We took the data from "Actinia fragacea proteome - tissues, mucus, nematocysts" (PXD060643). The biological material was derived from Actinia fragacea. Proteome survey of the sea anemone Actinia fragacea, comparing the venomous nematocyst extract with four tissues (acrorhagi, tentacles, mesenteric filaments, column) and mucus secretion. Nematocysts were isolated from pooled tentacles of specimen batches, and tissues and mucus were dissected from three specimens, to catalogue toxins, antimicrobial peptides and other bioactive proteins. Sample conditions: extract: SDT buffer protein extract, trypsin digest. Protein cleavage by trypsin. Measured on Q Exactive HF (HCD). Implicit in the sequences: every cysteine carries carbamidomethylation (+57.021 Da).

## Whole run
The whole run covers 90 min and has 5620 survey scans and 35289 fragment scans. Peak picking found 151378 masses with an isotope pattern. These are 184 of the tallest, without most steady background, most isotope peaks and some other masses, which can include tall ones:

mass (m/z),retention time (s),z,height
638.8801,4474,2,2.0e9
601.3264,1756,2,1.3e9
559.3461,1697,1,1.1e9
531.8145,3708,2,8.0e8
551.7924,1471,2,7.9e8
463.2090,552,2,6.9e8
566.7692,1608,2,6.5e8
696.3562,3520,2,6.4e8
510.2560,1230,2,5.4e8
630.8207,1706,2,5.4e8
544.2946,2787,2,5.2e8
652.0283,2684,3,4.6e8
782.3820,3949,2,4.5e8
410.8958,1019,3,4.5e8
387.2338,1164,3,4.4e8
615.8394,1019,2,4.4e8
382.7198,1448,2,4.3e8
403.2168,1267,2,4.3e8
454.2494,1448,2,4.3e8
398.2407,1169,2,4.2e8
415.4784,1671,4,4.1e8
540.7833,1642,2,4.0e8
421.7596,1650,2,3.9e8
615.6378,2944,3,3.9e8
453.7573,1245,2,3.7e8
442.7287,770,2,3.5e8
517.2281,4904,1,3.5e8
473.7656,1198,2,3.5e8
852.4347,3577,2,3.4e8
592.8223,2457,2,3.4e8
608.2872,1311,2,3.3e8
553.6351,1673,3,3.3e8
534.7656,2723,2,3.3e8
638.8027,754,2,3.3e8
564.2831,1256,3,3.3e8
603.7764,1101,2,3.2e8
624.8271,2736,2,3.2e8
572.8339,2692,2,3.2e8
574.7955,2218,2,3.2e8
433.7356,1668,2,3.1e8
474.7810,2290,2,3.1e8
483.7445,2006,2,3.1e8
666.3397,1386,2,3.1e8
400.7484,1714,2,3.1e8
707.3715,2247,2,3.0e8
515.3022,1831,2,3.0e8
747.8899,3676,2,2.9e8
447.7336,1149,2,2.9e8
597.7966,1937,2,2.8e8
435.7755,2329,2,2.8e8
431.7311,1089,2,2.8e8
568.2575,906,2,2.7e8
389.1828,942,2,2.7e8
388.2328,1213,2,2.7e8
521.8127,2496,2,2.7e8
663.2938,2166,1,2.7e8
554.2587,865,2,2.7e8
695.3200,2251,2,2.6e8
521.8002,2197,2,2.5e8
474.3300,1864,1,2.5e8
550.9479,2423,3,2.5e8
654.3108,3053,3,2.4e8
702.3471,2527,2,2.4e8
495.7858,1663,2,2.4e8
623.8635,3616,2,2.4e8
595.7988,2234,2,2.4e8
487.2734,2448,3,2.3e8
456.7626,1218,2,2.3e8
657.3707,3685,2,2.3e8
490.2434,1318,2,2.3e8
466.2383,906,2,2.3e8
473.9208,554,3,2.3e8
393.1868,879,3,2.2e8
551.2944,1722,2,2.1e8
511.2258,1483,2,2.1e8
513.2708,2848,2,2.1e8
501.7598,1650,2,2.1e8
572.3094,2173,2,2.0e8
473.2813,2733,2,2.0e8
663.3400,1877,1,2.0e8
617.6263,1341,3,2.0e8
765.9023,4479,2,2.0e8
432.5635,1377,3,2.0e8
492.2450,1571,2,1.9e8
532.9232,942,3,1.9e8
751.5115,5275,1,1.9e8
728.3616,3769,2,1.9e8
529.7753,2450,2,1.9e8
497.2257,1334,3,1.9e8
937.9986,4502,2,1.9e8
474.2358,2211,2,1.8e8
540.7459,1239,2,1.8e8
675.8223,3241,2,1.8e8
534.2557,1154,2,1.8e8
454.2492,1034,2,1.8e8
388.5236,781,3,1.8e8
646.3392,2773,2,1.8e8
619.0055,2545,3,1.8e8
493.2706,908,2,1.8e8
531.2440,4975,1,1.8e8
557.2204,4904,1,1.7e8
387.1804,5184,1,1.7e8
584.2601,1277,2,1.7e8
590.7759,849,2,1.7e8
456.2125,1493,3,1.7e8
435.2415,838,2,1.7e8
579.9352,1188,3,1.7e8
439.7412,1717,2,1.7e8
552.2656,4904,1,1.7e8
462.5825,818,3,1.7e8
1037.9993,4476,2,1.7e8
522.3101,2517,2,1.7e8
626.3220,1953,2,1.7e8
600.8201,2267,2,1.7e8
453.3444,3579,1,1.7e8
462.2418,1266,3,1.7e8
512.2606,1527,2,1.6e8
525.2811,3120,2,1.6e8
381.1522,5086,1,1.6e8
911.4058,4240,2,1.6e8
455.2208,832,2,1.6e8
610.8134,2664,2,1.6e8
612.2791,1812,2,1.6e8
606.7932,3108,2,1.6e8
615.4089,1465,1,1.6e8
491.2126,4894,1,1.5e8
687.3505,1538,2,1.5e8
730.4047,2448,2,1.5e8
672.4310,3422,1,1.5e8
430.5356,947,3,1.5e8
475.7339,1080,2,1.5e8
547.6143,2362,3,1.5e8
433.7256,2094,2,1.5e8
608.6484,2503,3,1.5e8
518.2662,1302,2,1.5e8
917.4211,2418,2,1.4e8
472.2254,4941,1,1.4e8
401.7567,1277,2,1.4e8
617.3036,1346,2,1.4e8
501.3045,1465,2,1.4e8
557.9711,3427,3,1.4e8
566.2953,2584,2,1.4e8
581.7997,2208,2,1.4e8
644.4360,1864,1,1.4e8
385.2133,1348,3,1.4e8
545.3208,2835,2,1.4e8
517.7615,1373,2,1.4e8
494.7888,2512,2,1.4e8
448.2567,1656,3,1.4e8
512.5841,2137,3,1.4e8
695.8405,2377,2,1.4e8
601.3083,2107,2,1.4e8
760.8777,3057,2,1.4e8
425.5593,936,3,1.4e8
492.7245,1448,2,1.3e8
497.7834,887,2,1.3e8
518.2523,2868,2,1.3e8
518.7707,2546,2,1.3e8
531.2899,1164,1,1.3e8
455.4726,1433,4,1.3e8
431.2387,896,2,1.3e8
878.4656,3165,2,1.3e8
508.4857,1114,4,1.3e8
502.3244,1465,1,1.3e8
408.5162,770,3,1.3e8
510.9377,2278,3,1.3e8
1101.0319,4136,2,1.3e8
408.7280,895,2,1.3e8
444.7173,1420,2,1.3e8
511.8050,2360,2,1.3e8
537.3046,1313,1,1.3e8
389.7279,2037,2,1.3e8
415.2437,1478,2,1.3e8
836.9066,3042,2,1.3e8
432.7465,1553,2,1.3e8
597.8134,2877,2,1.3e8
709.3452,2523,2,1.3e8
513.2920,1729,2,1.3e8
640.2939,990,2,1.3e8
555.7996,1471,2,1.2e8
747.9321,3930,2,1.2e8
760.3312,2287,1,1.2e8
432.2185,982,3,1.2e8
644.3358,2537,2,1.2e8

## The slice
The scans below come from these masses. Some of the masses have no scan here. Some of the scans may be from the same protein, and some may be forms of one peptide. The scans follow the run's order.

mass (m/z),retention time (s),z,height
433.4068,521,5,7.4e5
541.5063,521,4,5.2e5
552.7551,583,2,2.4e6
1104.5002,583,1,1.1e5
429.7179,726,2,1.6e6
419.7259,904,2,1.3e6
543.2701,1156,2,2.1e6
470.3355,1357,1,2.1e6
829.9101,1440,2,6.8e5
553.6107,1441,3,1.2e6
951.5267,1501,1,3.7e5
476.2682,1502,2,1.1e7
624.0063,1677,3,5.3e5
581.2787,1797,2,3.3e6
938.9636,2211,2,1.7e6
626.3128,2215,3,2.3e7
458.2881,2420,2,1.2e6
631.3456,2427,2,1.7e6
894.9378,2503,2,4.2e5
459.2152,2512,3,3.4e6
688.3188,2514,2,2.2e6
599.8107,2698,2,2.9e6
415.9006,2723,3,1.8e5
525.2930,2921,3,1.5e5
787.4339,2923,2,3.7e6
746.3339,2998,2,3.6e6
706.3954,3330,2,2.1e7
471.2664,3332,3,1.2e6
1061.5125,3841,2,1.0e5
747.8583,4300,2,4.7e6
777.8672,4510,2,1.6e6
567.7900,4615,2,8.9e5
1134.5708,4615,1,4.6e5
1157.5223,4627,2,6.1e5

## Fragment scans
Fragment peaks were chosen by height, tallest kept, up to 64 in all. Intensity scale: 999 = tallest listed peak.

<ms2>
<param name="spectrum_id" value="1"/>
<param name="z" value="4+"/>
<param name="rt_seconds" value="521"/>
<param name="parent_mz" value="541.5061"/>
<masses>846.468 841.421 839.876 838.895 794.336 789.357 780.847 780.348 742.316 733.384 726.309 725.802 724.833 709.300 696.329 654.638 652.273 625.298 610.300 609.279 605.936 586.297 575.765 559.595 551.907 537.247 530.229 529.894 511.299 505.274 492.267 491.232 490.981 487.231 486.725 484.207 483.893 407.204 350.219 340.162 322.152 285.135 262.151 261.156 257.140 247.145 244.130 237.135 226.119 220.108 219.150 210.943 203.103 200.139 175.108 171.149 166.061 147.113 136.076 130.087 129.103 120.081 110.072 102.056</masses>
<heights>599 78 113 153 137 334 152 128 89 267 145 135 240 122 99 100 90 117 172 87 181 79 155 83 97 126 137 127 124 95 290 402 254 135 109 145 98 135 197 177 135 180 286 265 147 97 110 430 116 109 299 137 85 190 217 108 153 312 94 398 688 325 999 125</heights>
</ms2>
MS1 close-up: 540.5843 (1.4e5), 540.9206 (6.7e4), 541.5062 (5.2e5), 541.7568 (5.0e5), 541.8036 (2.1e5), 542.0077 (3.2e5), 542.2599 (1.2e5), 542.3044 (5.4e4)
Peptide matches:
1. TTHFVEGGDHGNREDHINK: 0.99
From: Large ribosomal subunit protein uL30 (LOC116297251, A0A6P8I9H4, Actinia tenebrosa)
Ion assignments: Imm-E = 102.056; Imm-H = 110.072; Imm-F = 120.081; y1-H2O = 129.103; y1-NH3 = 130.087; y1 = 147.113; a2 = 175.108; b2 = 203.103; y2-NH3 = 244.130; y2 = 261.156; b3-H2O = 322.152; b3 = 340.162; y10^3+ = 407.204; b4 = 487.231; y17^4+ = 490.981; y17^4+ isotope = 491.232; y4 = 511.299; prec-NH3^4+ = 537.247; y15^3+ = 559.595; b5 = 586.297; y10^2+ = 610.300; y12^2+ = 696.329; y13^2+ = 724.833; y14-H2O^2+ = 780.348; y14-NH3^2+ = 780.847; y14^2+ = 789.357; y15^2+ = 838.895

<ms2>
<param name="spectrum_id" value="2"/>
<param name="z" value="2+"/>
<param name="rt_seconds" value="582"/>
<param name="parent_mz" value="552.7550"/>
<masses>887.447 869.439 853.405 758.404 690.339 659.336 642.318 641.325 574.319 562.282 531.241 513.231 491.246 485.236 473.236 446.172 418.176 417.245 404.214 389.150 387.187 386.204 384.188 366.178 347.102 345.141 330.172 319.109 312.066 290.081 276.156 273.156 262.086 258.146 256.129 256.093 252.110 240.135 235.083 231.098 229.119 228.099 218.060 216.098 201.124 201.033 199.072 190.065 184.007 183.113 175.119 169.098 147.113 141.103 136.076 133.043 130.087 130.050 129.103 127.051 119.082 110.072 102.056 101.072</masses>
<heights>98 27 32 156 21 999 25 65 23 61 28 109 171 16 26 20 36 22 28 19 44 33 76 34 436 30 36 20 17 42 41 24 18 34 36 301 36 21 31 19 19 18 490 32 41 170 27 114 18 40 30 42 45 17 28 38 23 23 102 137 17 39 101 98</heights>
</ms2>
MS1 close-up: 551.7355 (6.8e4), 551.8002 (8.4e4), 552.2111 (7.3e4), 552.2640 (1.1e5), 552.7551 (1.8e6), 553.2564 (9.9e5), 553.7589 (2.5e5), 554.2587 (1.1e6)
Peptide matches:
1. GCEVPASQEK: 0.99
From: Peptidyl-glycine alpha-amidating monooxygenase B-like isoform X1 (LOC116290559, A0A6P8HEP5, Actinia tenebrosa)
Ion assignments: Imm-Q = 101.072; Imm-E = 102.056; y1-H2O = 129.103; y1-NH3 = 130.087; Imm-C(cam) = 133.043; PA-CO internal = 141.103; y1 = 147.113; PA internal = 169.098; a2 = 190.065; EV-CO internal = 201.124; SQ internal = 216.098; b2 = 218.060; EV internal = 229.119; PAS internal = 256.129; y2-H2O = 258.146; CE-CO internal = 262.086; y2 = 276.156; CE internal = 290.081; a3 = 319.109; y6^2+ = 330.172; SQE internal = 345.141; b3 = 347.102; PASQ internal = 384.188; y3-H2O = 386.204; y3-NH3 = 387.187; CEV internal = 389.150; y3 = 404.214; a4 = 418.176; b4 = 446.172; y4-H2O = 473.236; y4 = 491.246; PASQE internal = 513.231; y5 = 562.282; y6-H2O = 641.325; y6 = 659.336; y7 = 758.404; y8-H2O = 869.439; y8 = 887.447

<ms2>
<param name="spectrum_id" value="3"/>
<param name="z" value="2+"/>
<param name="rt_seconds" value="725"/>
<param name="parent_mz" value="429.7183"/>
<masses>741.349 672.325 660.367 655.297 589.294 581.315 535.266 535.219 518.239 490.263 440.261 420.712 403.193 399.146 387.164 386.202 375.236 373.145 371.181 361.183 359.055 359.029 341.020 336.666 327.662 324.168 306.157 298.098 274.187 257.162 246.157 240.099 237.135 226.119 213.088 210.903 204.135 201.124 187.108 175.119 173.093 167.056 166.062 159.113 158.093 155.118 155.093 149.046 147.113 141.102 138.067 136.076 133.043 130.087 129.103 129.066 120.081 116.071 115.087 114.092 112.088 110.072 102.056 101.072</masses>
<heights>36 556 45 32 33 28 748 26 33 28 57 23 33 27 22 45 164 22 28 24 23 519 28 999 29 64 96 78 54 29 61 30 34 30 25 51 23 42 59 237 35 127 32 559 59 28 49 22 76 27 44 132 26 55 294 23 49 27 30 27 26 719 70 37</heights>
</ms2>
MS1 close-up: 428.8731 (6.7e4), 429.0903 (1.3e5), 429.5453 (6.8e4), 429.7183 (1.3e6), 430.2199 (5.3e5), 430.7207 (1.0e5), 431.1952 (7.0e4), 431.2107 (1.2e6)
Peptide matches:
1. SVHCTVR: 0.99
From: Large ribosomal subunit protein uL5 (LOC116292139, A0A6P8HRE4, Actinia tenebrosa)
Ion assignments: Imm-H = 110.072; Imm-R-NH3 = 112.088; Imm-C(cam) = 133.043; y1-NH3 = 158.093; a2 = 159.113; y1 = 175.119; b2 = 187.108; TV internal = 201.124; VH internal = 237.135; y2-NH3 = 257.162; y2 = 274.187; HC internal = 298.098; b3-H2O = 306.157; b3 = 324.168; y5-H2O^2+ = 327.662; y5^2+ = 336.666; y3 = 375.236; y6^2+ = 386.202; HCT internal = 399.146; prec-H2O^2+ = 420.712; y4-NH3 = 518.239; y4 = 535.266; y5-NH3 = 655.297; y5 = 672.325

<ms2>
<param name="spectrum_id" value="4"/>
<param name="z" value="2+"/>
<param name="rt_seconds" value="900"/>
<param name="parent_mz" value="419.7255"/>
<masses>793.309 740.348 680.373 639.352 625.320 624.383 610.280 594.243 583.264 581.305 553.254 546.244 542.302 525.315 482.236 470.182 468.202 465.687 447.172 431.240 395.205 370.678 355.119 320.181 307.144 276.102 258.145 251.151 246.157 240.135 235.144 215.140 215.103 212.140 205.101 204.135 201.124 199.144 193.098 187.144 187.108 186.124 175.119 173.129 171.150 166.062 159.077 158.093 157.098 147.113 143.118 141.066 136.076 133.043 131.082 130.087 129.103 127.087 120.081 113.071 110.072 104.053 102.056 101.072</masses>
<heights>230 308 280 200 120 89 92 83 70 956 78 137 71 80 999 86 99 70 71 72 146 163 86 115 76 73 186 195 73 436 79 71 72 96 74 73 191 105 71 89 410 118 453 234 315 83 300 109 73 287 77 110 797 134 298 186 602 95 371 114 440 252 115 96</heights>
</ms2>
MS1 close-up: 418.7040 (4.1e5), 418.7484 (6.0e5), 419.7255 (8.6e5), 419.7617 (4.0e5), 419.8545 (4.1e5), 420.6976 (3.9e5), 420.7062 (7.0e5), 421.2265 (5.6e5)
Peptide matches:
1. GTVVSGYR: 0.99
From: Peptidyl-glycine alpha-amidating monooxygenase B-like isoform X1 (LOC116290559, A0A6P8HEP5, Actinia tenebrosa)
Ion assignments: a2 = 131.082; Imm-Y = 136.076; b2-H2O = 141.066; y1-NH3 = 158.093; b2 = 159.077; y1 = 175.119; b3-H2O = 240.135; b3 = 258.145; y3 = 395.205; y4 = 482.236; y5 = 581.305; y6 = 680.373

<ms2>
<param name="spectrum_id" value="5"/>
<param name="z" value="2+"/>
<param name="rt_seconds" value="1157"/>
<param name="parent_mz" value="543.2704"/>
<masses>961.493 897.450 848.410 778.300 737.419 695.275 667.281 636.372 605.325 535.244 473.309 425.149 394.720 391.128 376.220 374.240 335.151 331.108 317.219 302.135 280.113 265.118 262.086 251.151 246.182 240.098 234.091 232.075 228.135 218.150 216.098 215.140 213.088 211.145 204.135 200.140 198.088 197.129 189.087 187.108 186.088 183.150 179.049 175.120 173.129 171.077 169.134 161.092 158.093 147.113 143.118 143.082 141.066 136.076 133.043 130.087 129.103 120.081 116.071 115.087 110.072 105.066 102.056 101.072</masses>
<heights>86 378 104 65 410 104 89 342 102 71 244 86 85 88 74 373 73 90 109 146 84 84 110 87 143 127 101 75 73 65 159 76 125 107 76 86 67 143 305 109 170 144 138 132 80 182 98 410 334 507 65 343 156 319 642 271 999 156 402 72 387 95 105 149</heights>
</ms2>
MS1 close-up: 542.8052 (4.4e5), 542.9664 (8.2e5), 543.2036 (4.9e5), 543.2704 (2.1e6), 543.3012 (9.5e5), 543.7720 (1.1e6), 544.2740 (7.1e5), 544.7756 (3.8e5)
Peptide matches:
1. STCTYVGAVK: 0.99
From: GMP reductase (LOC116304002, A0A6P8ITJ0, Actinia tenebrosa)
Ion assignments: y1-H2O = 129.103; y1-NH3 = 130.087; Imm-C(cam) = 133.043; Imm-Y = 136.076; y1 = 147.113; a2 = 161.092; b2-H2O = 171.077; b2 = 189.087; VGA internal = 228.135; y2 = 246.182; y3 = 317.219; b3-H2O = 331.108; y4 = 374.240; CTY internal = 425.149; y5 = 473.309; y6 = 636.372; y7 = 737.419; y8 = 897.450

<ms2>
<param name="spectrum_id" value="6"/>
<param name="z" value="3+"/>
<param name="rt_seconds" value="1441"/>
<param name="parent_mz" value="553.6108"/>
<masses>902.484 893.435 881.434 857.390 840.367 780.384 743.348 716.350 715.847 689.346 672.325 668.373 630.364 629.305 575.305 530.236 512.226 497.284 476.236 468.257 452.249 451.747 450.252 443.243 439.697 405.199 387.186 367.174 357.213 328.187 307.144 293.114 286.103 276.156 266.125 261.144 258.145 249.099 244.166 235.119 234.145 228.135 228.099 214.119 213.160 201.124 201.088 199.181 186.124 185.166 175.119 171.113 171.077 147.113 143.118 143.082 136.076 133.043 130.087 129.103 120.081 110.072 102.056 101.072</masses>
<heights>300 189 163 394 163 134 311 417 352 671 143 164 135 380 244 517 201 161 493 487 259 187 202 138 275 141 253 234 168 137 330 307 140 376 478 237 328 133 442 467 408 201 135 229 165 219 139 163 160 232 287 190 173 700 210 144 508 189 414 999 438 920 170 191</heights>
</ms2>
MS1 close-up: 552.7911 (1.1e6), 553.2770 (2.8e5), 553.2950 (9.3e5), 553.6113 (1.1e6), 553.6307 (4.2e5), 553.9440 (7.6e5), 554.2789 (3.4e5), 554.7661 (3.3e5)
Peptide matches:
1. HQTYVNNLNVAEEK: 0.99
From: Superoxide dismutase (LOC116292528, A0A6P8HSS1, Actinia tenebrosa)
Ion assignments: Imm-Q = 101.072; Imm-E = 102.056; Imm-H = 110.072; y1-H2O = 129.103; y1-NH3 = 130.087; Imm-Y = 136.076; VA-CO internal = 143.118; y1 = 147.113; VA internal = 171.113; VN-CO internal = 186.124; AE internal = 201.088; VN internal = 214.119; NL internal = 228.135; b2-NH3 = 249.099; y2-H2O = 258.145; b2 = 266.125; y2 = 276.156; b3 = 367.174; y3-H2O = 387.186; y3 = 405.199; y4 = 476.236; b4-H2O = 512.226; b4 = 530.236; y5 = 575.305; b5 = 629.305; y6-NH3 = 672.325; y6 = 689.346; b6 = 743.348; b7-NH3 = 840.367; b7 = 857.390

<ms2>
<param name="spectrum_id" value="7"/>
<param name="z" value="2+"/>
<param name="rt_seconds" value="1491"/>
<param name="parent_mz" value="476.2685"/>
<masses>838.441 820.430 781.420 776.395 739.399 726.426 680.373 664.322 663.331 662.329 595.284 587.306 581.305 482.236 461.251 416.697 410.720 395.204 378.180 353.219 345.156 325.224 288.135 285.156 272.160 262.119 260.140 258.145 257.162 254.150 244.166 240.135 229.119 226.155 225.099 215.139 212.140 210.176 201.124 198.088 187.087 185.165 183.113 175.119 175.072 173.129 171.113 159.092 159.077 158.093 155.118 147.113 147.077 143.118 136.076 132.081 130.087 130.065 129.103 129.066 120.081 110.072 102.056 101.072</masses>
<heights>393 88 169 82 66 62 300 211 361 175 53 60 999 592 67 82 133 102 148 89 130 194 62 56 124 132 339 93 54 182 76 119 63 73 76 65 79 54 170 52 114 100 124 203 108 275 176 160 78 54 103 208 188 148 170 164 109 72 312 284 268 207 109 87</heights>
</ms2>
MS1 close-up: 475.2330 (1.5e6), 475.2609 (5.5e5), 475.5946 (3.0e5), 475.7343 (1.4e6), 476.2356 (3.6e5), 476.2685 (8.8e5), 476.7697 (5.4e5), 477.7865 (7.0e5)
Against scan 4, the neutral mass is about 113.09 Da heavier. The peaks in common include scan 4's y1, y3, y4, y5 and y6. Shifted by that mass: scan 4's b2 to 272.160 (b3 here).
Peptide matches:
1. LGTVVSGYR: 0.99
From: Peptidyl-glycine alpha-amidating monooxygenase B-like isoform X1 (LOC116290559, A0A6P8HEP5, Actinia tenebrosa)
Ion assignments: Imm-Y = 136.076; a2 = 143.118; y1-NH3 = 158.093; GT internal = 159.077; b2 = 171.113; TV-CO internal = 173.129; y1 = 175.119; TV-H2O internal = 183.113; TV internal = 201.124; GTV-H2O internal = 240.135; a3 = 244.166; b3-H2O = 254.150; GTV internal = 258.145; b3 = 272.160; b4-H2O = 353.219; y3-NH3 = 378.180; y3 = 395.204; y8-H2O^2+ = 410.720; y4 = 482.236; y5 = 581.305; y6 = 680.373; y7 = 781.420; y8-H2O = 820.430; y8 = 838.441

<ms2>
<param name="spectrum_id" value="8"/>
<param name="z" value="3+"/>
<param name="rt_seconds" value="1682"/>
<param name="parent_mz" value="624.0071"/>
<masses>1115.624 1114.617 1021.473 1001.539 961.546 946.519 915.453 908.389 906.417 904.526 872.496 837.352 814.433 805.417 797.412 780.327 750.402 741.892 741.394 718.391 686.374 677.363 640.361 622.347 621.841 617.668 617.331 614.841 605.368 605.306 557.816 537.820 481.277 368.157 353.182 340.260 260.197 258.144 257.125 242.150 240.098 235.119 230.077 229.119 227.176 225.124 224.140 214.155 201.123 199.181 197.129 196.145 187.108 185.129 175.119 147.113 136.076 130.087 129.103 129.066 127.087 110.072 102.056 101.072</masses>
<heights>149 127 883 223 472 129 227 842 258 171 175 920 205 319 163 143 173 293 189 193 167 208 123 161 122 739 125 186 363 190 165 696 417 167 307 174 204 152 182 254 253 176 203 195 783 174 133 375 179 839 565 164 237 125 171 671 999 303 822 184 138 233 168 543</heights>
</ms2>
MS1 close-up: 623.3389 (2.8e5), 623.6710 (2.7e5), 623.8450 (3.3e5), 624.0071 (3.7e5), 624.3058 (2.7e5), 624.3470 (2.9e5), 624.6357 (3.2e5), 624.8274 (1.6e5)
Peptide matches:
1. QLQQQQLEALREQQK selected as M+2: 0.85
2. QLQQQ[+0.9840]QLEALREQQK selected as M+1: 0.10
The 1 Da shift has two readings: isotope or deamidation.
From: ATP synthase F1 subunit epsilon (LOC116298165, A0A6P8I3I4, Actinia tenebrosa)
Ion assignments for the first candidate: a1 = 101.072; Imm-E = 102.056; y1-H2O = 129.103; y1-NH3 = 130.087; y1 = 147.113; a2 = 214.155; b2-H2O = 224.140; b2-NH3 = 225.124; b2 = 242.150; y2-NH3 = 258.144; b3-NH3 = 353.182; y9^2+ = 557.816; prec-H2O^3+ = 617.331; prec-NH3^3+ = 617.668; y10^2+ = 621.841; y10^2+ isotope = 622.347; y11-NH3^2+ = 677.363; y12-NH3^2+ = 741.394; y12-NH3^2+ isotope = 741.892; y13-NH3^2+ = 805.417; y7 = 872.496; y8 = 1001.539; y9 = 1114.617; y9 isotope = 1115.624

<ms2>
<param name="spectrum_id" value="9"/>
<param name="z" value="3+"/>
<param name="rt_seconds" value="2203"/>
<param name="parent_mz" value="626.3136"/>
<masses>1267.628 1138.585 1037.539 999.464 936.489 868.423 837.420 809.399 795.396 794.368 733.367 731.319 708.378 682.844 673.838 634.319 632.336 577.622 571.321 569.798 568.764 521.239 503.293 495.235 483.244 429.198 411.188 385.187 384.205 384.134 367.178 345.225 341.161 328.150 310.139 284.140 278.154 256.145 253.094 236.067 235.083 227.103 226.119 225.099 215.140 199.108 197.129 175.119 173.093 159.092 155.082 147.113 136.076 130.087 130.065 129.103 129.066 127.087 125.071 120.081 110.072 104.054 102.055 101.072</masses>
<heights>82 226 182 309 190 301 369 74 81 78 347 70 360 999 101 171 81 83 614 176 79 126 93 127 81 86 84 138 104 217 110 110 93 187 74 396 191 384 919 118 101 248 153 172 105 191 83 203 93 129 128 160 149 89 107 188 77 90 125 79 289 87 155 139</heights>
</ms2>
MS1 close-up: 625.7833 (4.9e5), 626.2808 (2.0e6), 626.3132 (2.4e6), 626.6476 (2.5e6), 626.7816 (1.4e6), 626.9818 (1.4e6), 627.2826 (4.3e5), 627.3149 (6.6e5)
Peptide matches:
1. AGPWTPETTVEHPEAVR: 0.99
From: Betaine--homocysteine S-methyltransferase 1-like isoform X1 (LOC116297504, A0A6P8I1E8, Actinia tenebrosa)
Ion assignments: a2 = 101.072; Imm-E = 102.055; Imm-H = 110.072; GP-CO internal = 127.087; b2 = 129.066; GP internal = 155.082; Imm-W = 159.092; y1 = 175.119; TP internal = 199.108; b3 = 226.119; PE internal = 227.103; PW-CO internal = 256.145; PW internal = 284.140; TPE-H2O internal = 310.139; TPE internal = 328.150; GPW internal = 341.161; y3 = 345.225; PWT-H2O internal = 367.178; PWT internal = 385.187; TPET internal = 429.198; b5-H2O = 495.235; y10^2+ = 569.798; y5 = 571.321; y11^2+ = 634.319; y12-H2O^2+ = 673.838; y12^2+ = 682.844; y6 = 708.378; y13^2+ = 733.367; y7 = 837.420; y8 = 936.489; y9 = 1037.539; y10 = 1138.585; y11 = 1267.628
Likely co-fragmented peptide: DHMSFINEMK, 2+, precursor 626.28. Ions: y1 = 147.113; b2 = 253.094; y2 = 278.154; b3 = 384.134; y4 = 521.239; b6 = 731.319; y7 = 868.423; y8 = 999.464

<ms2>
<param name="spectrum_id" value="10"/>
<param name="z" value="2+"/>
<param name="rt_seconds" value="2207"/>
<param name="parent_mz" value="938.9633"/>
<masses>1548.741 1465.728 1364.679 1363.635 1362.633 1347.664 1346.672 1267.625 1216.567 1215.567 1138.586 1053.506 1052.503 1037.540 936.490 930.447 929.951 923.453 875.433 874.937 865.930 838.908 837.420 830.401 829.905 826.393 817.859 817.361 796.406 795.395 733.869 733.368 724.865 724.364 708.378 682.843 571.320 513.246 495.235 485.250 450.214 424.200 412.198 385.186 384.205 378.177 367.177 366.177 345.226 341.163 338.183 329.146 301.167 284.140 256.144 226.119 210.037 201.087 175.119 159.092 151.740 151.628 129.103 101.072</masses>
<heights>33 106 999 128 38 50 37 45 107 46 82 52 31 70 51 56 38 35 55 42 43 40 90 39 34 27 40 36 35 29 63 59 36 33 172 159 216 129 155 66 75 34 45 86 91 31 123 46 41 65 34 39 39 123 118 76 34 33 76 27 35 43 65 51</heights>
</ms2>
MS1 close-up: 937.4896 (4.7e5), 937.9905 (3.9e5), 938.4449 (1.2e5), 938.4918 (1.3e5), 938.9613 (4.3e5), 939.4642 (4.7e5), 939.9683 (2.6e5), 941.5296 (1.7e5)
Same neutral mass as scan 9, at another charge and at about the same time. The peaks in common include that scan's y6, y7, y8, y9, y10, y11, y12^2+ and y13^2+.
Peptide matches:
1. AGPWTPETTVEHPEAVR: 0.99
From: Betaine--homocysteine S-methyltransferase 1-like isoform X1 (LOC116297504, A0A6P8I1E8, Actinia tenebrosa)
Ion assignments: a2 = 101.072; Imm-W = 159.092; y1 = 175.119; EA internal = 201.087; b3 = 226.119; PW-CO internal = 256.144; PW internal = 284.140; GPW internal = 341.163; y3 = 345.226; VEH internal = 366.177; PWT-H2O internal = 367.177; a4 = 384.205; PWT internal = 385.186; b4 = 412.198; a5 = 485.250; b5-H2O = 495.235; b5 = 513.246; y5 = 571.320; y12^2+ = 682.843; y6 = 708.378; y13-H2O^2+ = 724.364; y13-H2O^2+ isotope = 724.865; y13^2+ = 733.368; y13^2+ isotope = 733.869; y7 = 837.420; y15-H2O^2+ = 865.930; y15^2+ = 874.937; y15^2+ isotope = 875.433; prec-H2O^2+ = 929.951; prec-NH3^2+ = 930.447; y8 = 936.490; y9 = 1037.540; y10 = 1138.586; y11 = 1267.625; y12-H2O = 1346.672; y12-NH3 = 1347.664; y12 = 1364.679; y13 = 1465.728

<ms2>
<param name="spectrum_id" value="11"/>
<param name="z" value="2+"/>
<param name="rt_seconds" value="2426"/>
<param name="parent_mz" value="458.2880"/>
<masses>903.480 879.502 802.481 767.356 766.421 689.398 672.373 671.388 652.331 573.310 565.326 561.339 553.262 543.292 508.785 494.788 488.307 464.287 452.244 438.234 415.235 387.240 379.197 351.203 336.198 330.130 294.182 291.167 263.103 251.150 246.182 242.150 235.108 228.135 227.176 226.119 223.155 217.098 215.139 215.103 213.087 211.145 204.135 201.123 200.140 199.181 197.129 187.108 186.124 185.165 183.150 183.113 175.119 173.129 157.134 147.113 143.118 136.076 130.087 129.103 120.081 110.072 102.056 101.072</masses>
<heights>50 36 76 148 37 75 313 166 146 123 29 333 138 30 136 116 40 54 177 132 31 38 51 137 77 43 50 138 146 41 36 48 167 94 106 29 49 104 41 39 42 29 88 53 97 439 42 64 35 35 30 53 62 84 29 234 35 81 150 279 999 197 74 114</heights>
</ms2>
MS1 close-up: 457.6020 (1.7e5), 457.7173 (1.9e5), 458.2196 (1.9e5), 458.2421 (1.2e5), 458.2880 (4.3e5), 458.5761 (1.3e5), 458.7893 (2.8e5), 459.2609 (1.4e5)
Peptide matches:
1. IIQPIGFK: 0.99
From: Betaine--homocysteine S-methyltransferase 1-like isoform X1 (LOC116297504, A0A6P8I1E8, Actinia tenebrosa)
Ion assignments: Imm-Q = 101.072; Imm-F = 120.081; y1-H2O = 129.103; y1-NH3 = 130.087; y1 = 147.113; PI-CO internal = 183.150; a2 = 199.181; PI internal = 211.145; QP internal = 226.119; b2 = 227.176; IQ internal = 242.150; y2 = 294.182; y3 = 351.203; PIGF internal = 415.235; y4 = 464.287; y5 = 561.339; y6-NH3 = 672.373; y6 = 689.398; y7 = 802.481

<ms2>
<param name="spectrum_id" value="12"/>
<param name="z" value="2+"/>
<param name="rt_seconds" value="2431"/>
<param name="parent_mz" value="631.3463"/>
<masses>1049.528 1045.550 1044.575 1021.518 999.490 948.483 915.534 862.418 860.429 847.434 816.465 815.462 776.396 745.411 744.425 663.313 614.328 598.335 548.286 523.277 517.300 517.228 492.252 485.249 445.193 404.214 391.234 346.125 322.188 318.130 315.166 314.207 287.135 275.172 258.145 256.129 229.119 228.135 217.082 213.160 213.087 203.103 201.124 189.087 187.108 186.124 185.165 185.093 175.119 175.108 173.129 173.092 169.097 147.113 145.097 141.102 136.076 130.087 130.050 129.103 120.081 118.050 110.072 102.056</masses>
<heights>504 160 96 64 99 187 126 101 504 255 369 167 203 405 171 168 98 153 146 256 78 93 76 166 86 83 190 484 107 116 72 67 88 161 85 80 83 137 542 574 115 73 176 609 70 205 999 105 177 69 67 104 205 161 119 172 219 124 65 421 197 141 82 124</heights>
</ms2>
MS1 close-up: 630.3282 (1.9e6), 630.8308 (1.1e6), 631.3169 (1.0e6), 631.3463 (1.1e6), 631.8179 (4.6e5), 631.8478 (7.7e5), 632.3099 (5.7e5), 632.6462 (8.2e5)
Peptide matches:
1. IVTTALDCLQK: 0.99
From: Brefeldin A-inhibited guanine nucleotide-exchange protein 1-like (LOC116287893, A0A6P8H241, Actinia tenebrosa)
Ion assignments: y1-H2O = 129.103; y1-NH3 = 130.087; y1 = 147.113; a2 = 185.165; b2 = 213.160; y2-NH3 = 258.145; y2 = 275.172; b3 = 314.207; y4 = 548.286; y5 = 663.313; y6 = 776.396; y7 = 847.434; y8 = 948.483; y9 = 1049.528

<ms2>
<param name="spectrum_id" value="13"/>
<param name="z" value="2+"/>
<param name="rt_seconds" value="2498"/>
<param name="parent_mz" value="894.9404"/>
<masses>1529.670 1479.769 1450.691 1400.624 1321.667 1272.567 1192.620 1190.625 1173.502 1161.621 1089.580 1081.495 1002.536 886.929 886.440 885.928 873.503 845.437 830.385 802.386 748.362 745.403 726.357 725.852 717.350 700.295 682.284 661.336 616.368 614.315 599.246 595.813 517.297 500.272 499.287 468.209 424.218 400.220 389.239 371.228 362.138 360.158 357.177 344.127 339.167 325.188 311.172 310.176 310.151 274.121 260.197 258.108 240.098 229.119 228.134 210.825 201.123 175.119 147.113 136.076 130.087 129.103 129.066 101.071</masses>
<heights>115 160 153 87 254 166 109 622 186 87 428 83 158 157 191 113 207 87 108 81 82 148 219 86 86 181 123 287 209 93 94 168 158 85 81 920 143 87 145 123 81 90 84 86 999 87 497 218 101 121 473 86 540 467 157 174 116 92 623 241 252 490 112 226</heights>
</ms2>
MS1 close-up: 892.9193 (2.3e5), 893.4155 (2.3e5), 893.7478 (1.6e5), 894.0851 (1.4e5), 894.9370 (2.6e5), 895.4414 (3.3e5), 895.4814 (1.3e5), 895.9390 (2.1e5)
Peptide matches:
1. [-17.0265]-QQVEMTSEKEVQELK: 0.99
From: Betaine--homocysteine S-methyltransferase 1-like isoform X1 (LOC116297504, A0A6P8I1E8, Actinia tenebrosa)
Ion assignments: Imm-Q = 101.071; y1-H2O = 129.103; y1-NH3 = 130.087; y1 = 147.113; VE-CO internal = 201.123; QV internal = 228.134; VE internal = 229.119; b2 = 240.098; QE internal = 258.108; y2 = 260.197; a3 = 311.172; b3 = 339.167; EMT-H2O internal = 344.127; QVE internal = 357.177; VEM internal = 360.158; EMT internal = 362.138; y3-H2O = 371.228; y3 = 389.239; b4 = 468.209; y4-H2O = 499.287; y4-NH3 = 500.272; y4 = 517.297; y10^2+ = 595.813; b5 = 599.246; y5 = 616.368; y11^2+ = 661.336; b6-H2O = 682.284; b6 = 700.295; y12-NH3^2+ = 717.350; y12^2+ = 725.852; y6 = 745.403; y7 = 873.503; prec-H2O^2+ = 885.928; prec-NH3^2+ = 886.440; y8 = 1002.536; y9 = 1089.580; b10 = 1173.502; y10 = 1190.625; b11 = 1272.567; y11 = 1321.667; b12 = 1400.624; y12 = 1450.691; b13 = 1529.670

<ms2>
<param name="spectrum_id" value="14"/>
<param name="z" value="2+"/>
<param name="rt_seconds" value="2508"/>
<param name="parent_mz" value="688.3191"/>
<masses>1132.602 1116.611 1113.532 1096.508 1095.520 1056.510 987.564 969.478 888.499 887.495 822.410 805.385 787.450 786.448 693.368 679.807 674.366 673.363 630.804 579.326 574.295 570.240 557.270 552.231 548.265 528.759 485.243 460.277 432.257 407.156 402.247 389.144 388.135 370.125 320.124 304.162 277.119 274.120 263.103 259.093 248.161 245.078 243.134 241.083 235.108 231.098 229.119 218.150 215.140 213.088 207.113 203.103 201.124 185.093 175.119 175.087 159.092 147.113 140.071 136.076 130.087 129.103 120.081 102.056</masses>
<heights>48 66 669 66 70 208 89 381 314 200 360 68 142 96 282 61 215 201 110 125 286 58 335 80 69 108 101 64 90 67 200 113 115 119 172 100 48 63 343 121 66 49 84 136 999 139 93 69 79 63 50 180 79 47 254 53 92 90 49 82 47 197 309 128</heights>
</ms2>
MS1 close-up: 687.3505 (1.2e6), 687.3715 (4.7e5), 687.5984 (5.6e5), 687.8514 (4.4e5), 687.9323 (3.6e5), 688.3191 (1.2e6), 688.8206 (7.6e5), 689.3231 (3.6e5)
Peptide matches:
1. DFGSFENFKER: 0.99
From: Superoxide dismutase (LOC116292528, A0A6P8HSS1, Actinia tenebrosa)
Ion assignments: Imm-E = 102.056; Imm-F = 120.081; y1 = 175.119; a2 = 235.108; b2 = 263.103; FE internal = 277.119; y2 = 304.162; b3 = 320.124; b4-H2O = 389.144; b4 = 407.156; y3 = 432.257; y7^2+ = 485.243; y8^2+ = 528.759; y9-H2O^2+ = 548.265; y9^2+ = 557.270; y4 = 579.326; y10^2+ = 630.804; prec-NH3^2+ = 679.807; y5 = 693.368; y6-NH3 = 805.385; y6 = 822.410; y7 = 969.478; y8 = 1056.510; y9-H2O = 1095.520; y9-NH3 = 1096.508; y9 = 1113.532

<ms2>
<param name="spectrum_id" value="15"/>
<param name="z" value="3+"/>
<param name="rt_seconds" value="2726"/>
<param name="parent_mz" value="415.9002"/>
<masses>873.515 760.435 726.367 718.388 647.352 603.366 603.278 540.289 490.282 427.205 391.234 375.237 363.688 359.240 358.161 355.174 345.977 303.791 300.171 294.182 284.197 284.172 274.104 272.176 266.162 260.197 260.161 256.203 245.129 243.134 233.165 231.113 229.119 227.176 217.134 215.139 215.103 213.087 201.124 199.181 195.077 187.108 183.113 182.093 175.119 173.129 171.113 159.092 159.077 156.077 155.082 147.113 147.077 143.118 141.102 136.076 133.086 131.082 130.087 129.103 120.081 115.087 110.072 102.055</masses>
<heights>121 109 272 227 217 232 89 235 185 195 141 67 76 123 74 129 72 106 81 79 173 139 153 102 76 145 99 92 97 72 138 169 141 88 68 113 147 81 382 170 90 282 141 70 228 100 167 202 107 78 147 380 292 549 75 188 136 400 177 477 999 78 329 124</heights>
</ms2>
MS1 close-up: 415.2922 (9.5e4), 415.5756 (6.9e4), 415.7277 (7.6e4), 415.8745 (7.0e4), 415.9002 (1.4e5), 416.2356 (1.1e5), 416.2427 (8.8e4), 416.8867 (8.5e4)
Peptide matches:
1. SADVLISYLHK: 0.99
From: Calsequestrin (LOC116295963, A0A6P8I4Q8, Actinia tenebrosa)
Ion assignments: Imm-H = 110.072; y1-H2O = 129.103; y1-NH3 = 130.087; a2 = 131.082; Imm-Y = 136.076; y1 = 147.113; b2 = 159.077; y2-H2O = 266.162; b3 = 274.104; y2 = 284.172; y5 = 647.352; y6 = 760.435; y7 = 873.515

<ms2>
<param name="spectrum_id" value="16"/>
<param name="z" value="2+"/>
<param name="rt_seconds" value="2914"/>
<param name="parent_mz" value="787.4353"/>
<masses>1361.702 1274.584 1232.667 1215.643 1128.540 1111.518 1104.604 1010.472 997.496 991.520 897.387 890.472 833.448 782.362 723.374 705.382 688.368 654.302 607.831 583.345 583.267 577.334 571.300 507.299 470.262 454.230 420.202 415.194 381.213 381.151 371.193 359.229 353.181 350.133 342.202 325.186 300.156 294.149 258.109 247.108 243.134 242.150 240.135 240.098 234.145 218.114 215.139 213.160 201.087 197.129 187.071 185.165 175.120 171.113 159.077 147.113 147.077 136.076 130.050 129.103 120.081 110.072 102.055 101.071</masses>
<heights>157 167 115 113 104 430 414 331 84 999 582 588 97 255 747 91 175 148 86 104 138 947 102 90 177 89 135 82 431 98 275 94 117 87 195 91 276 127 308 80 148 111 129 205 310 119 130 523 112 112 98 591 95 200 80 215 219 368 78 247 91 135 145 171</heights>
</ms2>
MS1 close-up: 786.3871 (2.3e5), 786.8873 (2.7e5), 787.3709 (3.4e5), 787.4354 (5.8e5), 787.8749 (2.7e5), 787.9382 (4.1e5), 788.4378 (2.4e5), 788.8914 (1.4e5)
Peptide matches:
1. VLEQLTGQQPVFSK: 0.99
From: Large ribosomal subunit protein uL5 (LOC116292139, A0A6P8HRE4, Actinia tenebrosa)
Ion assignments: Imm-Q = 101.071; Imm-E = 102.055; Imm-F = 120.081; y1-H2O = 129.103; y1 = 147.113; TG internal = 159.077; a2 = 185.165; PV internal = 197.129; b2 = 213.160; LT internal = 215.139; y2 = 234.145; EQ-H2O internal = 240.098; QL internal = 242.150; LE internal = 243.134; EQ internal = 258.109; QPV internal = 325.186; b3 = 342.202; LEQ-H2O internal = 353.181; LEQ internal = 371.193; y3 = 381.213; TGQQ internal = 415.194; b4 = 470.262; y5 = 577.334; b5 = 583.345; y11-H2O^2+ = 607.831; y6-NH3 = 688.368; y7 = 833.448; y8 = 890.472; y9 = 991.520; y10 = 1104.604; y11-NH3 = 1215.643; y11 = 1232.667; y12 = 1361.702
Likely co-fragmented peptide: LGEYTIDQAYGGMR, 2+, precursor 787.37. Ions: b2 = 171.113; y1 = 175.120; b3 = 300.156; y4 = 420.202; y5 = 583.267; y6 = 654.302; y7 = 782.362; y8 = 897.387; y9 = 1010.472; y10 = 1111.518; y11 = 1274.584

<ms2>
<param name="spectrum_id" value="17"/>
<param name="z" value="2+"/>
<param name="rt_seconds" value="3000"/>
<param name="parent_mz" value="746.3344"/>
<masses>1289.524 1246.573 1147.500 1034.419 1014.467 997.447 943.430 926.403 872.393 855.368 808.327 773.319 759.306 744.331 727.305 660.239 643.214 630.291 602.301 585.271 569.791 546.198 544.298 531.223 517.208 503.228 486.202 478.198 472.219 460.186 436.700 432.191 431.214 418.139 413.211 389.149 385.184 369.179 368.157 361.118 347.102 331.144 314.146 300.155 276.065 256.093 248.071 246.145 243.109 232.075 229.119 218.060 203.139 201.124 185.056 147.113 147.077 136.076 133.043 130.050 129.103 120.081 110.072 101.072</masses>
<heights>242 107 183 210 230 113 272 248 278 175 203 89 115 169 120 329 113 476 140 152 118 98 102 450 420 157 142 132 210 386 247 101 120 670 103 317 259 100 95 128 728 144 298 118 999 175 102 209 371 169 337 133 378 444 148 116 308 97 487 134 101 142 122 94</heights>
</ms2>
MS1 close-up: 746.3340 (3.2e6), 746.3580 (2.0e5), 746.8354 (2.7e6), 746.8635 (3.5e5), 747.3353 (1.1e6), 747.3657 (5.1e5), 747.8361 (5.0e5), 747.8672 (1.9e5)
Peptide matches:
1. IGCEAVNQAACDLA: 0.99
From: Betaine--homocysteine S-methyltransferase 1-like isoform X1 (LOC116297504, A0A6P8I1E8, Actinia tenebrosa)
Ion assignments: Imm-Q = 101.072; Imm-C(cam) = 133.043; y2 = 203.139; y3-H2O = 300.155; NQA internal = 314.146; b3 = 331.144; GCE internal = 347.102; CEA internal = 361.118; NQAA internal = 385.184; CDL internal = 389.149; AVNQ internal = 413.211; GCEA internal = 418.139; a4 = 432.191; b4 = 460.186; y4 = 478.198; a5 = 503.228; b5 = 531.223; a6 = 602.301; b6 = 630.291; b7-NH3 = 727.305; b7 = 744.331; b8-NH3 = 855.368; b8 = 872.393; b9-NH3 = 926.403; b9 = 943.430; b10-NH3 = 997.447; b10 = 1014.467; b12 = 1289.524

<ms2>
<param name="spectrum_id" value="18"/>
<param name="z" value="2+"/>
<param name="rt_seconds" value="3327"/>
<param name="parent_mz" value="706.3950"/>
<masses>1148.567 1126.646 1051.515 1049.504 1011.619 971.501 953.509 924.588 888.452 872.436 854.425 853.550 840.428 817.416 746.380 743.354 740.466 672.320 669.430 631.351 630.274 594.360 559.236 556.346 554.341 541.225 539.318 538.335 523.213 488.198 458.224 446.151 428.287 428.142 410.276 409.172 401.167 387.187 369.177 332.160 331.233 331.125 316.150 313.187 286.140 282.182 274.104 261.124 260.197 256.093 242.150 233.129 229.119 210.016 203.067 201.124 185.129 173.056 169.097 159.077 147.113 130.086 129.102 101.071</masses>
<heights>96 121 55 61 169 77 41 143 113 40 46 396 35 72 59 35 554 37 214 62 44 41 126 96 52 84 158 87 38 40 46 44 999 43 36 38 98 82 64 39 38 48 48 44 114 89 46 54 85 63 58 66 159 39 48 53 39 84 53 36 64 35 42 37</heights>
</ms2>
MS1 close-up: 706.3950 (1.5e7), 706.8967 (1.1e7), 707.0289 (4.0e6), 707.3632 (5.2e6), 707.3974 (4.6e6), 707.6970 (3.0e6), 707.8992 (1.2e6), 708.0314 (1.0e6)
Peptide matches:
1. GDLDSAIALQPALK: 0.99
From: Superoxide dismutase (LOC116292528, A0A6P8HSS1, Actinia tenebrosa)
Ion assignments: Imm-Q = 101.071; y1-H2O = 129.102; y1-NH3 = 130.086; y1 = 147.113; SA internal = 159.077; PA internal = 169.097; b2 = 173.056; AI internal = 185.129; DL-CO internal = 201.124; DS internal = 203.067; DL internal = 229.119; LQ internal = 242.150; DSA-H2O internal = 256.093; y2 = 260.197; DSA internal = 274.104; PAL internal = 282.182; b3 = 286.140; ALQ internal = 313.187; LDS internal = 316.150; y3 = 331.233; LDSA internal = 387.187; b4 = 401.167; y4-H2O = 410.276; y4 = 428.287; b5 = 488.198; y5-NH3 = 539.318; b6-H2O = 541.225; y5 = 556.346; b6 = 559.236; y6 = 669.430; b7 = 672.320; y7 = 740.466; b8 = 743.354; y8 = 853.550; y9 = 924.588; y10 = 1011.619; y11 = 1126.646

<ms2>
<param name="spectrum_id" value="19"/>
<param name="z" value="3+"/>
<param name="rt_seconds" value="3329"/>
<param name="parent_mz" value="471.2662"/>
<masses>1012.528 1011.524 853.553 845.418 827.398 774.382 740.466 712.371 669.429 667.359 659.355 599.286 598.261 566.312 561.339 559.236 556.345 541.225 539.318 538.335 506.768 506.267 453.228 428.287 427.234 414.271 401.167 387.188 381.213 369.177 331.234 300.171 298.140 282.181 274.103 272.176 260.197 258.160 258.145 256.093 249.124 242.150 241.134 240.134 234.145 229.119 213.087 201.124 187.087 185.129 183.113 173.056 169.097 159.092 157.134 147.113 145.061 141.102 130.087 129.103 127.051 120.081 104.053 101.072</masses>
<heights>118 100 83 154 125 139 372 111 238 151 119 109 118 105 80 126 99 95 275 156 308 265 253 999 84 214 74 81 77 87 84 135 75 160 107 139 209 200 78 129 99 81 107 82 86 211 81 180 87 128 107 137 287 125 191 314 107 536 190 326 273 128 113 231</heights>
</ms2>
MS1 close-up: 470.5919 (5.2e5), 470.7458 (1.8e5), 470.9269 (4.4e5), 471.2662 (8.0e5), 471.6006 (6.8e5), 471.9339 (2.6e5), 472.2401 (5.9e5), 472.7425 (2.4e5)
The same neutral mass as scan 18, in a different charge state and at about the same time. The peaks in common include that scan's y1, y2, y3, y4, y5, y6, y7 and y8.
Peptide matches:
1. GDLDSAIALQPALK: 0.99
From: Superoxide dismutase (LOC116292528, A0A6P8HSS1, Actinia tenebrosa)
Ion assignments: Imm-Q = 101.072; y1-H2O = 129.103; y1-NH3 = 130.087; a2 = 145.061; y1 = 147.113; b2 = 173.056; DSA-H2O internal = 256.093; a3 = 258.145; y2 = 260.197; DSA internal = 274.103; PAL internal = 282.181; y3 = 331.234; LDSA internal = 387.188; b4 = 401.167; y4 = 428.287; y5-NH3 = 539.318; b6-H2O = 541.225; y5 = 556.345; b6 = 559.236; y6 = 669.429; y7 = 740.466; y8 = 853.553

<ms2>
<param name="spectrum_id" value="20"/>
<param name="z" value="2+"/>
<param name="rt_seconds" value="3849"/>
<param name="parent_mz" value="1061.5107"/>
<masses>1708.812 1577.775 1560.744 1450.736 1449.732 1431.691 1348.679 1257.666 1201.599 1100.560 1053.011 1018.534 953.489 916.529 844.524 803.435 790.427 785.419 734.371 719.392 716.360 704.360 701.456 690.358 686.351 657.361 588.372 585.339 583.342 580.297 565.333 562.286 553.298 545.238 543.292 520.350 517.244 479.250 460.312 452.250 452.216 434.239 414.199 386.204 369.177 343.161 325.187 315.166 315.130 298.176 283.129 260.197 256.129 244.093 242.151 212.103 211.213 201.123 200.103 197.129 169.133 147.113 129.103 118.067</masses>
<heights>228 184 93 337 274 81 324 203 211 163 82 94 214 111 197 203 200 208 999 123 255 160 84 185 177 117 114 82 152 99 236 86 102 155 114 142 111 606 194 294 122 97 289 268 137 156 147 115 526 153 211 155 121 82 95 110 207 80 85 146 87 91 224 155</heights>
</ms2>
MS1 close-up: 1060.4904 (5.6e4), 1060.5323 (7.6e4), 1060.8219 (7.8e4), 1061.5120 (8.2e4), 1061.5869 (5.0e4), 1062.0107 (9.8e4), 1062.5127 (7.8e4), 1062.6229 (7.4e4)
Peptide matches:
1. AGADVMQTFTFYASEDKLK: 0.99
From: Betaine--homocysteine S-methyltransferase 1-like isoform X1 (LOC116297504, A0A6P8I1E8, Actinia tenebrosa)
Ion assignments: y1-H2O = 129.103; y1 = 147.113; b3 = 200.103; GAD internal = 244.093; y2 = 260.197; b4 = 315.130; GADV internal = 343.161; a5 = 386.204; b5 = 414.199; a6 = 517.244; b6 = 545.238; y12-H2O^2+ = 716.360; y6 = 719.392; y7 = 790.427; y8 = 953.489; y9 = 1100.560; y10 = 1201.599; y11 = 1348.679; y12 = 1449.732; y12 isotope = 1450.736; y13-NH3 = 1560.744; y13 = 1577.775; y14 = 1708.812

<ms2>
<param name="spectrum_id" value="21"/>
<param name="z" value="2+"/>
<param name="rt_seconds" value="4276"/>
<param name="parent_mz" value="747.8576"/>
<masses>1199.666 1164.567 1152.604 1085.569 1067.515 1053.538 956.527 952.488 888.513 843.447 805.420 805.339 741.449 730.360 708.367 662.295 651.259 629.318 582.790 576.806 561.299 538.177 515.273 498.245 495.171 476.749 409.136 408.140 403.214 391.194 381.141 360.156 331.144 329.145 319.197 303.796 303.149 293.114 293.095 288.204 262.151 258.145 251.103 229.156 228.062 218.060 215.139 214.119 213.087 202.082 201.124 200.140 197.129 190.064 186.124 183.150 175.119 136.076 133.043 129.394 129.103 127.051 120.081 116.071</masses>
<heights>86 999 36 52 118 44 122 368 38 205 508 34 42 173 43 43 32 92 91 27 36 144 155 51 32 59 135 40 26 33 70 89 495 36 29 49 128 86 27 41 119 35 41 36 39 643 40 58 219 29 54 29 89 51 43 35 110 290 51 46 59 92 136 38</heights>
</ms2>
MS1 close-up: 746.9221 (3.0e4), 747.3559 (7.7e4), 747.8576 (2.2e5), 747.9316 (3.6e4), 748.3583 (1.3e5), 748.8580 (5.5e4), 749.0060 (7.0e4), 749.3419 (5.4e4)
Peptide matches:
1. CGLPDFPFGLESR: 0.99
From: Betaine--homocysteine S-methyltransferase 1-like isoform X1 (LOC116297504, A0A6P8I1E8, Actinia tenebrosa)
Ion assignments: Imm-F = 120.081; a1 = 133.043; y1 = 175.119; a2 = 190.064; PD internal = 213.087; b2 = 218.060; y2 = 262.151; a3 = 303.149; b3 = 331.144; PDF internal = 360.156; y3 = 391.194; y7^2+ = 403.214; y8^2+ = 476.749; y5 = 561.299; y10^2+ = 582.790; y6 = 708.367; y7 = 805.420; y8 = 952.488; y9 = 1067.515; y10 = 1164.567

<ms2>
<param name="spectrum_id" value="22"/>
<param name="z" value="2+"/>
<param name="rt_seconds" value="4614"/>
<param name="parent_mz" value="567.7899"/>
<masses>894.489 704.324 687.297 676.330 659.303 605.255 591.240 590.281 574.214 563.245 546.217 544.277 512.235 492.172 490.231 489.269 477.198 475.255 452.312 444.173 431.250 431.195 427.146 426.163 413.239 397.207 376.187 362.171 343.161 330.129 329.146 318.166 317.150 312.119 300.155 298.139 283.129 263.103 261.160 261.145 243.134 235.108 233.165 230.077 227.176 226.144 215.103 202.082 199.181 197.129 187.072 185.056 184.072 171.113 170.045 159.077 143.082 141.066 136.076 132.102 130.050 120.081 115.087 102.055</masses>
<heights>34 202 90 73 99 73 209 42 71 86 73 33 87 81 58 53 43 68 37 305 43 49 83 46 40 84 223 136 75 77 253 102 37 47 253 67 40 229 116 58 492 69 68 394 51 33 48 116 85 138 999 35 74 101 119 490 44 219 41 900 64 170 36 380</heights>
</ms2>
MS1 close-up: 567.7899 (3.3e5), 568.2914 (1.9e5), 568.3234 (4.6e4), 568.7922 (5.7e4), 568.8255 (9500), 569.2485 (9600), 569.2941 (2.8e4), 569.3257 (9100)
Peptide matches:
1. NDVDFLIGEL: 0.99
From: Betaine--homocysteine S-methyltransferase 1-like isoform X1 (LOC116297504, A0A6P8I1E8, Actinia tenebrosa)
Ion assignments: Imm-E = 102.055; Imm-F = 120.081; y1 = 132.102; GE-CO internal = 159.077; IG internal = 171.113; GE internal = 187.072; LI-CO internal = 199.181; a2 = 202.082; DV internal = 215.103; LI internal = 227.176; b2 = 230.077; FL-CO internal = 233.165; DF-CO internal = 235.108; y2-H2O = 243.134; y2 = 261.145; FL internal = 261.160; DF internal = 263.103; y3-H2O = 300.155; b3-NH3 = 312.119; y3 = 318.166; b3 = 329.146; DVD internal = 330.129; VDF internal = 362.171; DFL internal = 376.187; y4-H2O = 413.239; b4-H2O = 426.163; b4-NH3 = 427.146; y4 = 431.250; b4 = 444.173; VDFL internal = 475.255; DVDF internal = 477.198; DFLI internal = 489.269; a5 = 563.245; b5-NH3 = 574.214; b5 = 591.240; a6 = 676.330; b6-NH3 = 687.297; b6 = 704.324

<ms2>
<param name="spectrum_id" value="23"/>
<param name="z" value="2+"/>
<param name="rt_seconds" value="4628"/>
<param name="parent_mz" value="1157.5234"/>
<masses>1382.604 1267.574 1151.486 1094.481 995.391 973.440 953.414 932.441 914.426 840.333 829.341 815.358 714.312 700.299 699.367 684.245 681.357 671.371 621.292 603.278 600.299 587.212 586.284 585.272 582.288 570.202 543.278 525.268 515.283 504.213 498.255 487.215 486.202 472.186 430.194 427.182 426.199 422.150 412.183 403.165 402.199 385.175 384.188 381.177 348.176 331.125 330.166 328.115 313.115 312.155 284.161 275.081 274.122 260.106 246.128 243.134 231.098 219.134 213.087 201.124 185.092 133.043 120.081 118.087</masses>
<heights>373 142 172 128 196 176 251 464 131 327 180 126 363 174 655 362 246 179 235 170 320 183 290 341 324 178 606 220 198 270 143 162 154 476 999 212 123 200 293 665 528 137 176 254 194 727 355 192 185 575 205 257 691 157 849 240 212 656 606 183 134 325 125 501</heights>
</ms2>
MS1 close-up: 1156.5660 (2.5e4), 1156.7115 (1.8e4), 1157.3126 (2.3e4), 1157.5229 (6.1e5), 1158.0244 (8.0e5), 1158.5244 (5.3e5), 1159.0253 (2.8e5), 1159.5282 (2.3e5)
Peptide matches:
1. SGADVIGVNCFFDPDVCIETV: 0.99
From: Betaine--homocysteine S-methyltransferase 1-like isoform X1 (LOC116297504, A0A6P8I1E8, Actinia tenebrosa)
Ion assignments: y1 = 118.087; Imm-F = 120.081; Imm-C(cam) = 133.043; DP-CO internal = 185.092; y2-H2O = 201.124; DP internal = 213.087; y2 = 219.134; ET internal = 231.098; IE internal = 243.134; CI-CO internal = 246.128; VC internal = 260.106; CI internal = 274.122; NC internal = 275.081; PDV internal = 312.155; b4-H2O = 313.115; DPD internal = 328.115; y3-H2O = 330.166; b4 = 331.125; y3 = 348.176; a5 = 402.199; CIE internal = 403.165; b5-H2O = 412.183; NCF internal = 422.150; DPDV internal = 427.182; b5 = 430.194; PDVC internal = 472.186; CIET internal = 504.213; a6 = 515.283; b6-H2O = 525.268; b6 = 543.278; CFFD internal = 570.202; b7-H2O = 582.288; PDVCI internal = 585.272; b7 = 600.299; y5-H2O = 603.278; y5 = 621.292; a8 = 671.371; b8-H2O = 681.357; b8 = 699.367; PDVCIE internal = 714.312; y8-H2O = 914.426; y8 = 932.441; b10 = 973.440; b12 = 1267.574; b13 = 1382.604

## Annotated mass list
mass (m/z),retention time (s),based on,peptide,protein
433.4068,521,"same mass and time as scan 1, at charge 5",TTHFVEGGDHGNREDHINK,Large ribosomal subunit protein uL30 (A0A6P8I9H4)
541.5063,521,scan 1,TTHFVEGGDHGNREDHINK,Large ribosomal subunit protein uL30 (A0A6P8I9H4)
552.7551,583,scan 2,GCEVPASQEK,Peptidyl-glycine alpha-amidating monooxygenase B-like isoform X1 (A0A6P8HEP5)
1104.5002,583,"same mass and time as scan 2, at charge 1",GCEVPASQEK,Peptidyl-glycine alpha-amidating monooxygenase B-like isoform X1 (A0A6P8HEP5)
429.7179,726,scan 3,SVHCTVR,Large ribosomal subunit protein uL5 (A0A6P8HRE4)
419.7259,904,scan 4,GTVVSGYR,Peptidyl-glycine alpha-amidating monooxygenase B-like isoform X1 (A0A6P8HEP5)
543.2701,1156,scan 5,STCTYVGAVK,GMP reductase (A0A6P8ITJ0)
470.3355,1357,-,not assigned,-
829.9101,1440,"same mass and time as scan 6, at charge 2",HQTYVNNLNVAEEK,Superoxide dismutase (A0A6P8HSS1)
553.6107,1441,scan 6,HQTYVNNLNVAEEK,Superoxide dismutase (A0A6P8HSS1)
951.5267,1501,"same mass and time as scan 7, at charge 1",LGTVVSGYR,Peptidyl-glycine alpha-amidating monooxygenase B-like isoform X1 (A0A6P8HEP5)
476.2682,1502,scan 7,LGTVVSGYR,Peptidyl-glycine alpha-amidating monooxygenase B-like isoform X1 (A0A6P8HEP5)
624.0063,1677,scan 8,QLQQQQLEALREQQK selected as M+2,ATP synthase F1 subunit epsilon (A0A6P8I3I4)
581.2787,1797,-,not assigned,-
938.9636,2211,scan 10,AGPWTPETTVEHPEAVR,Betaine--homocysteine S-methyltransferase 1-like isoform X1 (A0A6P8I1E8)
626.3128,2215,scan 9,AGPWTPETTVEHPEAVR,Betaine--homocysteine S-methyltransferase 1-like isoform X1 (A0A6P8I1E8)
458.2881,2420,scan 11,IIQPIGFK,Betaine--homocysteine S-methyltransferase 1-like isoform X1 (A0A6P8I1E8)
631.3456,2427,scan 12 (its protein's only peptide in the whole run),IVTTALDCLQK,Brefeldin A-inhibited guanine nucleotide-exchange protein 1-like (A0A6P8H241) (rests on one peptide)
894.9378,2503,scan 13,[-17.0265]-QQVEMTSEKEVQELK,Betaine--homocysteine S-methyltransferase 1-like isoform X1 (A0A6P8I1E8)
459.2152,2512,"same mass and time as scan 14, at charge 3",DFGSFENFKER,Superoxide dismutase (A0A6P8HSS1)
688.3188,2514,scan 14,DFGSFENFKER,Superoxide dismutase (A0A6P8HSS1)
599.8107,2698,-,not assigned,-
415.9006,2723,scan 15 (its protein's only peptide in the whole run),SADVLISYLHK,Calsequestrin (A0A6P8I4Q8) (rests on one peptide)
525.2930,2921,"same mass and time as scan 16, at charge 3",VLEQLTGQQPVFSK,Large ribosomal subunit protein uL5 (A0A6P8HRE4)
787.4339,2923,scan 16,VLEQLTGQQPVFSK,Large ribosomal subunit protein uL5 (A0A6P8HRE4)
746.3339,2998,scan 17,IGCEAVNQAACDLA,Betaine--homocysteine S-methyltransferase 1-like isoform X1 (A0A6P8I1E8)
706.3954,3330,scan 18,GDLDSAIALQPALK,Superoxide dismutase (A0A6P8HSS1)
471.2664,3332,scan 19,GDLDSAIALQPALK,Superoxide dismutase (A0A6P8HSS1)
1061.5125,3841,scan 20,AGADVMQTFTFYASEDKLK,Betaine--homocysteine S-methyltransferase 1-like isoform X1 (A0A6P8I1E8)
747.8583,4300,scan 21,CGLPDFPFGLESR,Betaine--homocysteine S-methyltransferase 1-like isoform X1 (A0A6P8I1E8)
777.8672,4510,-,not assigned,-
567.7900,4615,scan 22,NDVDFLIGEL,Betaine--homocysteine S-methyltransferase 1-like isoform X1 (A0A6P8I1E8)
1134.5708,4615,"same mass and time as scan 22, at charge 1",NDVDFLIGEL,Betaine--homocysteine S-methyltransferase 1-like isoform X1 (A0A6P8I1E8)
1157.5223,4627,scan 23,SGADVIGVNCFFDPDVCIETV,Betaine--homocysteine S-methyltransferase 1-like isoform X1 (A0A6P8I1E8)

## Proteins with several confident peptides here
- Scans 2, 4 and 7: 3 peptides of Peptidyl-glycine alpha-amidating monooxygenase B-like isoform X1 (LOC116290559, A0A6P8HEP5, Actinia tenebrosa). These scans cover residues 99-108 and 241-249 of its 696 residues.
- Scans 3 and 16: 2 peptides of Large ribosomal subunit protein uL5 (LOC116292139, A0A6P8HRE4, Actinia tenebrosa). These scans cover residues 37-50 and 67-73 of its 175 residues.
- Scans 6, 14, 18 and 19: 3 peptides of Superoxide dismutase (LOC116292528, A0A6P8HSS1, Actinia tenebrosa). These scans cover residues 57-70, 78-91 and 126-136 of its 224 residues.
- Scans 9, 10, 11, 13, 17, 20, 21, 22 and 23: 8 peptides of Betaine--homocysteine S-methyltransferase 1-like isoform X1 (LOC116297504, A0A6P8I1E8, Actinia tenebrosa). These scans cover residues 35-51, 60-78, 87-100, 144-153, 201-221, 238-245, 259-271 and 382-396 of its 408 residues.